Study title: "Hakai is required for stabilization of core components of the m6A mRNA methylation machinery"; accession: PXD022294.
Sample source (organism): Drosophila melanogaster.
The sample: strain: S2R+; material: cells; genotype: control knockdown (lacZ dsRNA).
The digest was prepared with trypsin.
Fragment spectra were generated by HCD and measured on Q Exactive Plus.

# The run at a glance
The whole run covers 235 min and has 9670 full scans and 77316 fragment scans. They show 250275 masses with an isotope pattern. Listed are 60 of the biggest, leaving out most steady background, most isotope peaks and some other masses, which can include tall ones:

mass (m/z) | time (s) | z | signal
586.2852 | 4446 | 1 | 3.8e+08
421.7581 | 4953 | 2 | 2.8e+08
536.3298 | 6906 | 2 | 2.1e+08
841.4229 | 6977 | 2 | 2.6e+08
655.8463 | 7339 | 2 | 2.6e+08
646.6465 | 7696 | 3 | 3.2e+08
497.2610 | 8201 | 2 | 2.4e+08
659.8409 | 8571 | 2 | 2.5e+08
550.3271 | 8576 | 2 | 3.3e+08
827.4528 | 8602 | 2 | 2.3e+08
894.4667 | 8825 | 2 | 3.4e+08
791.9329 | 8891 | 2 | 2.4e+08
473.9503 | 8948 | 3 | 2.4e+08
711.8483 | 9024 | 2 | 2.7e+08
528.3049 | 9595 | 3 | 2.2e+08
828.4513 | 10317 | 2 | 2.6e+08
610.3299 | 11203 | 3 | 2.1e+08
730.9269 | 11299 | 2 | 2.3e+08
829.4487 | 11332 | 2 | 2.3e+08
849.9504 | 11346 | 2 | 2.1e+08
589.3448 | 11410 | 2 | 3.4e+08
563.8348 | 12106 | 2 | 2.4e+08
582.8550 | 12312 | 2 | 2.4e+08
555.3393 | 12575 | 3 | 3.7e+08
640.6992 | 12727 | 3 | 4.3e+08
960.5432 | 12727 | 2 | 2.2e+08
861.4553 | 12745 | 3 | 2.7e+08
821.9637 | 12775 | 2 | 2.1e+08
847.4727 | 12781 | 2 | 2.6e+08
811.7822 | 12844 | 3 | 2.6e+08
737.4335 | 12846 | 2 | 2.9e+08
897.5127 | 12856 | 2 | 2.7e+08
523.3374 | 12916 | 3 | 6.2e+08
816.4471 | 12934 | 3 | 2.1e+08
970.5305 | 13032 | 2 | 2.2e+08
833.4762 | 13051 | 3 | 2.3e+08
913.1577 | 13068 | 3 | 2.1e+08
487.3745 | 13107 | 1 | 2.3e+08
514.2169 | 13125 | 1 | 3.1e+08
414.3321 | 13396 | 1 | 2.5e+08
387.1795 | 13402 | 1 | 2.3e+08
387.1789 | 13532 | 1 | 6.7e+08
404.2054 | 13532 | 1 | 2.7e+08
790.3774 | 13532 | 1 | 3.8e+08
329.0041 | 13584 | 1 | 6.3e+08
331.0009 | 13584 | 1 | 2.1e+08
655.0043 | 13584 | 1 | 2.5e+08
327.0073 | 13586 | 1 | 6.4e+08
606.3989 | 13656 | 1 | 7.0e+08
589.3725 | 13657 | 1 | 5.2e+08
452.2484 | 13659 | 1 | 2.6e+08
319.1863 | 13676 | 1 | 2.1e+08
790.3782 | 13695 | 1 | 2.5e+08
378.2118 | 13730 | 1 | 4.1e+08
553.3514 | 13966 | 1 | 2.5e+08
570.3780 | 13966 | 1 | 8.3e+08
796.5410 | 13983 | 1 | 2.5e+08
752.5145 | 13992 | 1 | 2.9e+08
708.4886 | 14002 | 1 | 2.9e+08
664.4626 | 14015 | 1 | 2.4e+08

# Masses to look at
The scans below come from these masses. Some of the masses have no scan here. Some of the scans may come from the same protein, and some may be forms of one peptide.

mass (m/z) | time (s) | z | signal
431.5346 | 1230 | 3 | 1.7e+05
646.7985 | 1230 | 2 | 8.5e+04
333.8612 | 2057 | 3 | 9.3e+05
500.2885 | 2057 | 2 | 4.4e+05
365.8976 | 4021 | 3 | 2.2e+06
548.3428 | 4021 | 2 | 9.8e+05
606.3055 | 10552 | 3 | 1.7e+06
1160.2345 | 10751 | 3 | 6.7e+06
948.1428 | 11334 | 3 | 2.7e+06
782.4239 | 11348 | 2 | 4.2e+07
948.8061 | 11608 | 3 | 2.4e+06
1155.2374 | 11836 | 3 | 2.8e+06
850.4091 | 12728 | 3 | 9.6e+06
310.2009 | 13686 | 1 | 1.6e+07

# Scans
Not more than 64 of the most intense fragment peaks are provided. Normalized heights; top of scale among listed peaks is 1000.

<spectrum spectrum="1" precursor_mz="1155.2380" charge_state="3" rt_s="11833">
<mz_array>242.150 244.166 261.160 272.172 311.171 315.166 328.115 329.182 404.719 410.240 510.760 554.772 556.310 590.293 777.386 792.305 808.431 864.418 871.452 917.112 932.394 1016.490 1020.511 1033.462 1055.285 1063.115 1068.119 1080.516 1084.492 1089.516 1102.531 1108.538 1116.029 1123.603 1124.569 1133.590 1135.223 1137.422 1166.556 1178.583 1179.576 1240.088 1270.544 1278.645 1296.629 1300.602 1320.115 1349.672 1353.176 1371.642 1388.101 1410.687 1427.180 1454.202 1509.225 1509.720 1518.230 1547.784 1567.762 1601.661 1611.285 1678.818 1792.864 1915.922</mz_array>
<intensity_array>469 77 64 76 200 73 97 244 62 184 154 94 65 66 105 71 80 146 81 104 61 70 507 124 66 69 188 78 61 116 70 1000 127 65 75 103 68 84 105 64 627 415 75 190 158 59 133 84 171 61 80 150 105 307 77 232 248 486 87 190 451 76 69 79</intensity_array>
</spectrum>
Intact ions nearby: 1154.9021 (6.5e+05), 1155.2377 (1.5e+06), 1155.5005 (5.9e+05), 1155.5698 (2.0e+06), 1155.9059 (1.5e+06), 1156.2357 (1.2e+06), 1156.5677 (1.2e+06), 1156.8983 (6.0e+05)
Hits: {"LQSVQSDLIFTAETHNMPTAVAPFSGATTGTGGR at M+1": "confident, 99%"}
Ion assignments: y9 777.39 | y10 864.42 | y12 1108.54 | y12++ 554.77 | y13 1179.58 | y13++ 590.29 | y14 1278.65 | y15 1349.67 | y17 1547.78 | y18 1678.82 | y19 1792.86 | y22++ 1080.52 | y23++ 1116.03 | y24++ 1166.56 | y25++ 1240.09 | y26++ 1296.63 | y27++ 1353.18 | y28++ 1410.69 | y29++ 1454.20 | y30++ 1518.23 | y31++ 1567.76 | y32++ 1611.29 | b2 242.15 | b3 329.18 | b5 556.31 | b8 871.45 | b17 1915.92 | y30-H2O++ 1509.23 | y30-NH3++ 1509.72 | b3-H2O 311.17 | b4-H2O 410.24 | int(IF) 261.16 | int(QSV) 315.17

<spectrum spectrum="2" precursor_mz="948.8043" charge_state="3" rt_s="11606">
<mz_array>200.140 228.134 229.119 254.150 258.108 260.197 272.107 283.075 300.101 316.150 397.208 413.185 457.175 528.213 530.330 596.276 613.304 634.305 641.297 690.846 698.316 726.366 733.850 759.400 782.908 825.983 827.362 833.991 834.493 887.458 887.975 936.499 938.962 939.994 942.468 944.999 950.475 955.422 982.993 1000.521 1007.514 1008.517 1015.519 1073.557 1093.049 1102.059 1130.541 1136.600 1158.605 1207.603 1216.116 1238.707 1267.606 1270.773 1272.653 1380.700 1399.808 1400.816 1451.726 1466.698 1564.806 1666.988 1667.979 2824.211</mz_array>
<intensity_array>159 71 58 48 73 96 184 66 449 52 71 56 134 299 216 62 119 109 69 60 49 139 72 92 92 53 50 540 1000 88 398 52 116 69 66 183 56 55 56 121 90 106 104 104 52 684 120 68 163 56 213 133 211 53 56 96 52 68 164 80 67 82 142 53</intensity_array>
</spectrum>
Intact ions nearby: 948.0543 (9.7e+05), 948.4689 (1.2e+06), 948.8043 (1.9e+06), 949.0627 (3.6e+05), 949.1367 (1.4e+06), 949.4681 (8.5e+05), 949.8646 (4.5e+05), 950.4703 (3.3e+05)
Hits: {"AC(nem)LDLGEQNPILAIHDQGAGGN(deam)GNVLK at M+1": "fairly confident, 90%"}
Ion assignments: y2 260.20 | y5 530.33 | y8 759.40 | y10 887.46 | y11 1015.52 | y12 1130.54 | y13 1267.61 | y13++ 634.31 | y14 1380.70 | y14++ 690.85 | y15 1451.73 | y15++ 726.37 | y16 1564.81 | y16++ 782.91 | y18++ 887.98 | y19++ 945.00 | y21++ 1073.56 | y22++ 1102.06 | y23++ 1158.61 | y24++ 1216.12 | y25++ 1272.65 | b2 300.10 | b3 413.19 | b4 528.21 | b5 641.30 | b6 698.32 | b7 827.36 | b8 955.42 | y20-NH3++ 1000.52 | y22-H2O++ 1093.05 | y24-NH3++ 1207.60 | a2 272.11 | a5 613.30 | parent-H2O+++ 942.47 | int(LD) 229.12 | int(EQ) 258.11 | int(C(nem)LD) 457.18

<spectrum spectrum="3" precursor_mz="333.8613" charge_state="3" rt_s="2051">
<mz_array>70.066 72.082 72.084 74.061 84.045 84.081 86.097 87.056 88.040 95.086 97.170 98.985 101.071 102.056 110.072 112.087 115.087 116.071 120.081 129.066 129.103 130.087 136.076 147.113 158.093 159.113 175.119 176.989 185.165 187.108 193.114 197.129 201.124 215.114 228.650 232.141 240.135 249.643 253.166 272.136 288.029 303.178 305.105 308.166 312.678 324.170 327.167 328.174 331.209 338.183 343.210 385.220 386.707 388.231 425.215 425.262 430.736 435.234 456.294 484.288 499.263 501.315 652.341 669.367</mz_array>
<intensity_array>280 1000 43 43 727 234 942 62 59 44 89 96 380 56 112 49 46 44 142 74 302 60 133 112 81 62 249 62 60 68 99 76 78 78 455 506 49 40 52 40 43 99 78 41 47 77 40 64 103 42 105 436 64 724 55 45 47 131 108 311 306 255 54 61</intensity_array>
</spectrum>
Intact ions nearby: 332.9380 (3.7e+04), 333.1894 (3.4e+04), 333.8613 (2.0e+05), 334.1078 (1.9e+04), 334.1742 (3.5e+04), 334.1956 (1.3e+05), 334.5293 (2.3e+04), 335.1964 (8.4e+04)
Hits: {"LRDVQGVGR": "confident, 99%"}
Ion assignments: y1 175.12 | y2 232.14 | y3 331.21 | y4 388.23 | b3 385.22 | b3++ 193.11 | b4 484.29 | b6 669.37 | y1-NH3 158.09 | y2-NH3 215.11 | y5-NH3 499.26 | y8-NH3++ 435.23 | b2-NH3 253.17 | b6-NH3 652.34 | a4 456.29 | int(RD) 272.14 | immonium V 72.08 | immonium Q-NH3 84.05 | immonium L/I 86.10 | immonium D 88.04 | immonium Q 101.07 | immonium R-NH3 112.09

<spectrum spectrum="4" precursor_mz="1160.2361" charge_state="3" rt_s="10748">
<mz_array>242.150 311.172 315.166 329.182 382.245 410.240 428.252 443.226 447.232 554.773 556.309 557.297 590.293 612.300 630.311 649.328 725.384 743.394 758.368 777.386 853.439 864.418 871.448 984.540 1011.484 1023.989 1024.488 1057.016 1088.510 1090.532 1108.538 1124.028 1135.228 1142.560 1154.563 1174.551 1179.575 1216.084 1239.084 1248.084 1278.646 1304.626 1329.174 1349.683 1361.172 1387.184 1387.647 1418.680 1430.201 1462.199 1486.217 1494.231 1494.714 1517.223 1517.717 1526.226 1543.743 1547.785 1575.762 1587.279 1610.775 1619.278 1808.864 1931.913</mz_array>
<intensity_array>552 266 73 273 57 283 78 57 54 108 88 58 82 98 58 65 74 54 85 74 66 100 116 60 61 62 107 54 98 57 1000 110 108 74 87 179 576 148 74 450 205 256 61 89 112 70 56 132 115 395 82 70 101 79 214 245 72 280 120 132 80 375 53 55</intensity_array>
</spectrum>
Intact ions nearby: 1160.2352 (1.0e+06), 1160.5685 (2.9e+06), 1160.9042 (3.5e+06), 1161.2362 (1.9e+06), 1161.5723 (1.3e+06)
Hits: {"LQSVQSDLIFTAETHNM(ox)PTAVAPFSGATTGTGGR": "confident, 99%"}
Ion assignments: y5 447.23 | y7 649.33 | y9 777.39 | y10 864.42 | y11 1011.48 | y12 1108.54 | y12++ 554.77 | y13 1179.58 | y13++ 590.29 | y14 1278.65 | y15 1349.68 | y17 1547.79 | y19 1808.86 | y21++ 1023.99 | y22++ 1088.51 | y23++ 1124.03 | y24++ 1174.55 | y25++ 1248.08 | y26++ 1304.63 | y27++ 1361.17 | y28++ 1418.68 | y29++ 1462.20 | y30++ 1526.23 | y31++ 1575.76 | y32++ 1619.28 | b2 242.15 | b3 329.18 | b4 428.25 | b5 556.31 | b7 758.37 | b8 871.45 | b9 984.54 | b17 1931.91 | y12-H2O 1090.53 | y24-CH4SO++ 1142.56 | y25-CH4SO++ 1216.08 | y25-H2O++ 1239.08 | y27-CH4SO++ 1329.17 | y29-CH4SO++ 1430.20 | y30-CH4SO++ 1494.23 | y30-H2O++ 1517.22 | y30-NH3++ 1517.72 | y32-CH4SO++ 1587.28 | y32-NH3++ 1610.78 | b3-H2O 311.17 | b4-H2O 410.24 | b8-H2O 853.44 | parent-NH3+++ 1154.56 | int(QSV) 315.17 | int(QSVQ) 443.23 | y21++ 13C 1024.49

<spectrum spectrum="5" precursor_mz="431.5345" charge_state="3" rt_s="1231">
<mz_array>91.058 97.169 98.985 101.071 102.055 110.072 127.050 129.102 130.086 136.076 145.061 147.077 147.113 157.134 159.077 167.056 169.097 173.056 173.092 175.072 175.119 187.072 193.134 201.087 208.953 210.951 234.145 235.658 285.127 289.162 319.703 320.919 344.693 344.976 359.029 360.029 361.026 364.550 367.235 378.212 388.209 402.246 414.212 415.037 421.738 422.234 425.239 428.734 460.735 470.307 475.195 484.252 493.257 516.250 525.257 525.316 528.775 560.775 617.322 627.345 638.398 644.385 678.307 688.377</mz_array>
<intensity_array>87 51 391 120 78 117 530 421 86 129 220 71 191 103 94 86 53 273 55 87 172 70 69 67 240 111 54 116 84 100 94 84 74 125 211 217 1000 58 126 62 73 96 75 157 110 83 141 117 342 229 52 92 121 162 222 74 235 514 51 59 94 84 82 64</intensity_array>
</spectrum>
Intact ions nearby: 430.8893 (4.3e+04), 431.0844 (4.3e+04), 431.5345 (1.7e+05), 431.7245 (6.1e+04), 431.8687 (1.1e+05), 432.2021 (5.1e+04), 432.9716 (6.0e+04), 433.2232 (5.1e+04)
Hits: {"GDAEM(ox)ENKLNR": "confident, 99%"}
Ion assignments: y1 175.12 | y2 289.16 | y3 402.25 | y5 644.39 | y7++ 460.74 | y8++ 525.26 | y9++ 560.78 | b2 173.06 | y6-H2O++ 378.21 | y7-CH4SO++ 428.73 | y8-CH4SO++ 493.26 | y8-H2O++ 516.25 | y9-CH4SO++ 528.78 | a2 145.06 | immonium E 102.06

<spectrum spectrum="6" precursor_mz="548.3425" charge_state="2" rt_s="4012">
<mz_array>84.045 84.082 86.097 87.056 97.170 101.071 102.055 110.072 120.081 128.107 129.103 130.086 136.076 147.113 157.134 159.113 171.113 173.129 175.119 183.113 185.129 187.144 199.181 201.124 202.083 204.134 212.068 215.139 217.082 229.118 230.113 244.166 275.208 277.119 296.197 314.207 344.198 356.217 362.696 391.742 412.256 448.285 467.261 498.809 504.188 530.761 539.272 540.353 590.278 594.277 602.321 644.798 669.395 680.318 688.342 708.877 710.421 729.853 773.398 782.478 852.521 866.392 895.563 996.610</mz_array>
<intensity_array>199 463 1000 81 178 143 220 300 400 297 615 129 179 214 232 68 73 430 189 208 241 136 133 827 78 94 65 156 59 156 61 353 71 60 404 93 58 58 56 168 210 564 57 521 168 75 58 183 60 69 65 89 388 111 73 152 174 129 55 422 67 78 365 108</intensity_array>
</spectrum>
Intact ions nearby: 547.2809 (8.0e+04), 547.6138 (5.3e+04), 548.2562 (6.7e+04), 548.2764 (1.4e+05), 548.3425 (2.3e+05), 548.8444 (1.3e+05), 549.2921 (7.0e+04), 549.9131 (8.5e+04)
Hits: {"VTLLEKPAPK": "confident, 99%"}
Ion assignments: y1 147.11 | y2 244.17 | y4 412.26 | y5 540.35 | y6 669.40 | y7 782.48 | y7++ 391.74 | y8 895.56 | y8++ 448.29 | y9 996.61 | y9++ 498.81 | b2 201.12 | b3 314.21 | b8 852.52 | y1-H2O 129.10 | y1-NH3 130.09 | b2-H2O 183.11 | b3-H2O 296.20 | a2 173.13 | int(TL-CO) 187.14 | int(TL) 215.14 | int(LLE) 356.22 | immonium E-H2O 84.05 | immonium K-NH3 84.08 | immonium L/I 86.10 | immonium E 102.06

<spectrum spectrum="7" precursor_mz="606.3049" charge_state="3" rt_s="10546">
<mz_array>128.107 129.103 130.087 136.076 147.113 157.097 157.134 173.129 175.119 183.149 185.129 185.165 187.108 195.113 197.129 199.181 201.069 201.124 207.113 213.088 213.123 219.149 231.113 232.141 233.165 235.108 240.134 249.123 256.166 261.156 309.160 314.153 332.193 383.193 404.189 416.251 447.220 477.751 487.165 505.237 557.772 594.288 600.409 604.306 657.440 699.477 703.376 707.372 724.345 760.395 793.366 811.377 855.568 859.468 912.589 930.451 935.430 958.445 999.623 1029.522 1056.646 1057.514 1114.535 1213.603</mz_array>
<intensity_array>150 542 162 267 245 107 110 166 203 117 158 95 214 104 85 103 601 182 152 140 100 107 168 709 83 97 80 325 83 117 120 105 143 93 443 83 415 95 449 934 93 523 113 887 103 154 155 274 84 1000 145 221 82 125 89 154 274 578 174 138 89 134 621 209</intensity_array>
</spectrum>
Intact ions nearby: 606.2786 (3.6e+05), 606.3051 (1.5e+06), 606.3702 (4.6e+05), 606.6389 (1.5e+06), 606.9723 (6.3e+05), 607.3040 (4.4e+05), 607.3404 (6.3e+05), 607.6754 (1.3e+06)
Hits: {"ERC(nem)PISFVGVVTGDGR": "confident, 99%"}
Ion assignments: y1 175.12 | y2 232.14 | y4 404.19 | y5 505.24 | y6 604.31 | y7 703.38 | y8 760.40 | y9 859.47 | b5 724.35 | b6 811.38 | b7 958.45 | b8 1057.51 | b9 1114.54 | b9++ 557.77 | b10 1213.60 | b6-H2O 793.37 | a7 930.45 | a8 1029.52 | int(VG-CO) 129.10 | int(VG) 157.10 | int(IS-CO) 173.13 | int(IS) 201.12 | int(SF-CO) 207.11 | int(SF) 235.11 | int(VGV) 256.17

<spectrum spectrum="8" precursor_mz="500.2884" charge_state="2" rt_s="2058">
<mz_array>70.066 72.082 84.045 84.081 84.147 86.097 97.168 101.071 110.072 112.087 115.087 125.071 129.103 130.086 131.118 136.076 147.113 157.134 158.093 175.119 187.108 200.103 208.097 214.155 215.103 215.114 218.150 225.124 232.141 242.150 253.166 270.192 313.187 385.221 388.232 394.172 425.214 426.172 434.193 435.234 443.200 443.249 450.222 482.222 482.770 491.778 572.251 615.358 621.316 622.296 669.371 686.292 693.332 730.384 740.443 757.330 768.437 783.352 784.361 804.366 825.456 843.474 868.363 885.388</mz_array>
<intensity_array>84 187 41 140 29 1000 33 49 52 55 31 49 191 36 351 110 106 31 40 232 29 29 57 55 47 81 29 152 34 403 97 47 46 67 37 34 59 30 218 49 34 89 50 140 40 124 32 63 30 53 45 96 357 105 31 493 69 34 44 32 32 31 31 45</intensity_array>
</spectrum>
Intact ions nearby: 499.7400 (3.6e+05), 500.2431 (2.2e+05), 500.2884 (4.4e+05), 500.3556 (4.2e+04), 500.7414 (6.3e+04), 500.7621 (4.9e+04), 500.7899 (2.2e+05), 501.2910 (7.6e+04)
Same neutral mass as scan 3, at another charge and at about the same time. The peaks in common include scan 3's b3, b6, y1, y2 and y4.
Hits: {"LRDVQGVGR": "confident, 99%"}
Ion assignments: y1 175.12 | y2 232.14 | y4 388.23 | y6 615.36 | y7 730.38 | b2 270.19 | b3 385.22 | b6 669.37 | b7 768.44 | b8 825.46 | y1-NH3 158.09 | y2-NH3 215.11 | y8-NH3++ 435.23 | b2-NH3 253.17 | a7 740.44 | parent-NH3++ 491.78 | immonium V 72.08 | immonium Q-NH3 84.05 | immonium L/I 86.10 | immonium Q 101.07 | immonium R-NH3 112.09
Probable second peptide in the scan: LQANM(ox)SYR, 2+, precursor 499.74. Ions: b2 242.15 | b3 313.19 | y3 425.21 | y4 572.25 | y5 686.29 | y6 757.33 | y7 885.39

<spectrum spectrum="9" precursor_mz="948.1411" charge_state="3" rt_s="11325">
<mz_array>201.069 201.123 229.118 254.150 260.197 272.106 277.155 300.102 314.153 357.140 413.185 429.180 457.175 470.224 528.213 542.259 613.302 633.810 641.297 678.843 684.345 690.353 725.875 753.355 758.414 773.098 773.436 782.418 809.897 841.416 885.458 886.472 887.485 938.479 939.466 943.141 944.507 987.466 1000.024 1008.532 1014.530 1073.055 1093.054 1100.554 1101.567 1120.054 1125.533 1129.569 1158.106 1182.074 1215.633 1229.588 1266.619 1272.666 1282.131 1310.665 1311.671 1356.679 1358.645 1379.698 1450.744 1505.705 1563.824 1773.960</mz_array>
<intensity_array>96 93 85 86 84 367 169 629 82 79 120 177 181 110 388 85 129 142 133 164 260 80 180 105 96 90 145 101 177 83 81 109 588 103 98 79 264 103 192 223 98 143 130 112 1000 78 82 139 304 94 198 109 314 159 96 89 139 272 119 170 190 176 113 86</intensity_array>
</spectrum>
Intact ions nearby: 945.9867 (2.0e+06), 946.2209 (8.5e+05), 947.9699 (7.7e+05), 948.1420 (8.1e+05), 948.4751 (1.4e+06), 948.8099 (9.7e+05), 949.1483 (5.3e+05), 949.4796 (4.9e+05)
Hits: {"AC(nem)LDLGEQNPILAIHDQGAGGNGNVLK": "confident, 99%"}
Ion assignments: y2 260.20 | y8 758.41 | y10 886.47 | y11 1014.53 | y12 1129.57 | y13 1266.62 | y13++ 633.81 | y14 1379.70 | y14++ 690.35 | y15 1450.74 | y15++ 725.88 | y16 1563.82 | y16++ 782.42 | y18 1773.96 | y18++ 887.49 | y19++ 944.51 | y20++ 1008.53 | y21++ 1073.06 | y22++ 1101.57 | y23++ 1158.11 | y24++ 1215.63 | b2 300.10 | b3 413.19 | b4 528.21 | b5 641.30 | y20-NH3++ 1000.02 | y22-NH3++ 1093.05 | a2 272.11 | a5 613.30 | int(LD-CO) 201.12 | int(LD) 229.12 | int(C(nem)LD) 457.18

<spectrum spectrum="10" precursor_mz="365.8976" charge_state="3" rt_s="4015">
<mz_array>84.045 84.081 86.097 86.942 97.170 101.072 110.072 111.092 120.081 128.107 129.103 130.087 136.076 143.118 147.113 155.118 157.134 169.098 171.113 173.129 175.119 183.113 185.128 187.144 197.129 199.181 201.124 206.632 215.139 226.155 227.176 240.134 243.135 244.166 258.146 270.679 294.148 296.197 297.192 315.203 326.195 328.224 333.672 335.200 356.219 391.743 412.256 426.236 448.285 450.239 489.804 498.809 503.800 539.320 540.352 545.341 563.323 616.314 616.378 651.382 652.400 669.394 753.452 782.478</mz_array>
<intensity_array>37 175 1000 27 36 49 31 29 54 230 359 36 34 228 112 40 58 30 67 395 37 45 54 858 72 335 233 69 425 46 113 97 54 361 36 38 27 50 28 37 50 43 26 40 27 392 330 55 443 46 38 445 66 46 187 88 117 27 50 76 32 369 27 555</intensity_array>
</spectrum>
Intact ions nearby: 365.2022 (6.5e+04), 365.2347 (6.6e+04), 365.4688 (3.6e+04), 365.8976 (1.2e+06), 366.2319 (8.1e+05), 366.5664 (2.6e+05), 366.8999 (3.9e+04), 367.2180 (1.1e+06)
Same neutral mass as scan 6, in a different charge state and at about the same time. The peaks in common include that scan's y2, y4, y5, y6, y7, y7++, y8++ and y9++.
Hits: {"VTLLEKPAPK": "confident, 99%"}
Ion assignments: y1 147.11 | y2 244.17 | y3 315.20 | y4 412.26 | y4++ 206.63 | y5 540.35 | y5++ 270.68 | y6 669.39 | y6++ 335.20 | y7 782.48 | y7++ 391.74 | y8++ 448.29 | y9++ 498.81 | b2 201.12 | y1-H2O 129.10 | y1-NH3 130.09 | y2-H2O 226.16 | y3-H2O 297.19 | y6-H2O 651.38 | y6-H2O++ 326.20 | y9-H2O++ 489.80 | b2-H2O 183.11 | b3-H2O 296.20 | a2 173.13 | int(PA) 169.10 | int(TL-CO) 187.14 | int(TL-H2O) 197.13 | int(LL-CO) 199.18 | int(TL) 215.14 | int(LL) 227.18 | int(EK-H2O) 240.13 | int(LE) 243.14 | int(EK) 258.15 | int(TLL) 328.22 | int(LLE) 356.22 | int(EKPA) 426.24 | immonium E-H2O 84.05 | immonium K-NH3 84.08 | immonium L/I 86.10

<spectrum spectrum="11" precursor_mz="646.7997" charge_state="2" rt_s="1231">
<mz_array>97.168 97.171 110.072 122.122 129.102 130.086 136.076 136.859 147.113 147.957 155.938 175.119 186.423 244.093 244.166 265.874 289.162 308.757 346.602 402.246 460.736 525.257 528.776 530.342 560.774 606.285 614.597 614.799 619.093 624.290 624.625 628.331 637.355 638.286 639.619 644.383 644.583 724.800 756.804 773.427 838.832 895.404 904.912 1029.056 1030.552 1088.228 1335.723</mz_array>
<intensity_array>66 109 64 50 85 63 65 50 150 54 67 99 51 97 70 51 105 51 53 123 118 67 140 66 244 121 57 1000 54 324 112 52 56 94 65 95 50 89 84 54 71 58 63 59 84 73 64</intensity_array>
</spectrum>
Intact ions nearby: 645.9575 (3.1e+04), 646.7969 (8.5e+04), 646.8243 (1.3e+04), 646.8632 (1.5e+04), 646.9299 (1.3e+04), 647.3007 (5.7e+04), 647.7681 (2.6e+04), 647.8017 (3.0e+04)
Same neutral mass as scan 5, at another charge and at about the same time. Recurring here: scan 5's y1, y2, y3, y5, y7++, y8++ and y9++.
Hits: {"GDAEM(ox)ENKLNR": "confident, 99%"}
Ion assignments: y1 175.12 | y2 289.16 | y3 402.25 | y4 530.34 | y5 644.38 | y6 773.43 | y7++ 460.74 | y8++ 525.26 | y9++ 560.77 | b3 244.09 | y9-CH4SO++ 528.78 | parent-CH4SO++ 614.80 | parent-NH3++ 638.29

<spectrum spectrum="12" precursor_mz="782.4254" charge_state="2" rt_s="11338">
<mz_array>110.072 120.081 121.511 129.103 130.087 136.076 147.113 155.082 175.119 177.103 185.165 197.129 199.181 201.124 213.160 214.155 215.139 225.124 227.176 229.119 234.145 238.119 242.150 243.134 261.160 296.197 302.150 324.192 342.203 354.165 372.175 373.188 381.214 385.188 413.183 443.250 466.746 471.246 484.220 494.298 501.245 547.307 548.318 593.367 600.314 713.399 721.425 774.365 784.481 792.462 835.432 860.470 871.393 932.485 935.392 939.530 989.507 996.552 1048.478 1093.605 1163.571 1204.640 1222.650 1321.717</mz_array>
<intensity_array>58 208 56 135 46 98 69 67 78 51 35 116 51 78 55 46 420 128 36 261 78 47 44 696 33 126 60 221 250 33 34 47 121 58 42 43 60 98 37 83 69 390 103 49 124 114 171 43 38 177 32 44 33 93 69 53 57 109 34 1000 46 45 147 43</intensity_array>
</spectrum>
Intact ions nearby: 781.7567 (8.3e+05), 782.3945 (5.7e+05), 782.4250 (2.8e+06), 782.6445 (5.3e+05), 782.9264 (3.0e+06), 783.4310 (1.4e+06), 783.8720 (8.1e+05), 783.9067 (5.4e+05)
Hits: {"ELVEPGFAGAVIFSK": "confident, 99%"}
Ion assignments: y1 147.11 | y2 234.15 | y3 381.21 | y4 494.30 | y5 593.37 | y7 721.43 | y8 792.46 | y9 939.53 | y10 996.55 | y11 1093.61 | y11++ 547.31 | y12 1222.65 | y13 1321.72 | b2 243.13 | b3 342.20 | b4 471.25 | y1-H2O 129.10 | y1-NH3 130.09 | y12-H2O 1204.64 | b2-H2O 225.12 | b3-H2O 324.19 | a2 215.14 | a4 443.25 | int(PG) 155.08 | int(LV-CO) 185.17 | int(VE-CO) 201.12 | int(LV) 213.16 | int(VE) 229.12 | int(IF) 261.16 | int(PGF) 302.15 | int(PGFA) 373.19 | int(PGFAGA) 501.25 | immonium F 120.08

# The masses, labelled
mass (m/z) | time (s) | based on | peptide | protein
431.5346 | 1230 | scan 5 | GDAEM(ox)ENKLNR | Pfas
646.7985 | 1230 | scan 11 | GDAEM(ox)ENKLNR | Pfas
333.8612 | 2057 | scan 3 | LRDVQGVGR | Pfas
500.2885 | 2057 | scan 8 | LRDVQGVGR | Pfas
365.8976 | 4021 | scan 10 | VTLLEKPAPK | Pfas
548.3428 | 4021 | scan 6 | VTLLEKPAPK | Pfas
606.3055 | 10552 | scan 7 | ERC(nem)PISFVGVVTGDGR | Pfas
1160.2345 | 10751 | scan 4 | LQSVQSDLIFTAETHNM(ox)PTAVAPFSGATTGTGGR | Pfas
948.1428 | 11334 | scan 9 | AC(nem)LDLGEQNPILAIHDQGAGGNGNVLK | Pfas
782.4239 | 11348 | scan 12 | ELVEPGFAGAVIFSK | Pfas
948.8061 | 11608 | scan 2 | AC(nem)LDLGEQNPILAIHDQGAGGN(deam)GNVLK at M+1 | Pfas
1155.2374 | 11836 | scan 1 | LQSVQSDLIFTAETHNMPTAVAPFSGATTGTGGR at M+1 | Pfas
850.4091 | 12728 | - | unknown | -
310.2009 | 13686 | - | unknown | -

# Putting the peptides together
- Scans 1, 2, 3, 4, 5, 6, 7, 8, 9, 10, 11 and 12: 7 peptides of Phosphoribosylformylglycinamidine synthase (Pfas, P35421). These scans cover residues 302-344, 494-504, 508-549 and 591-616 of its 1354 residues.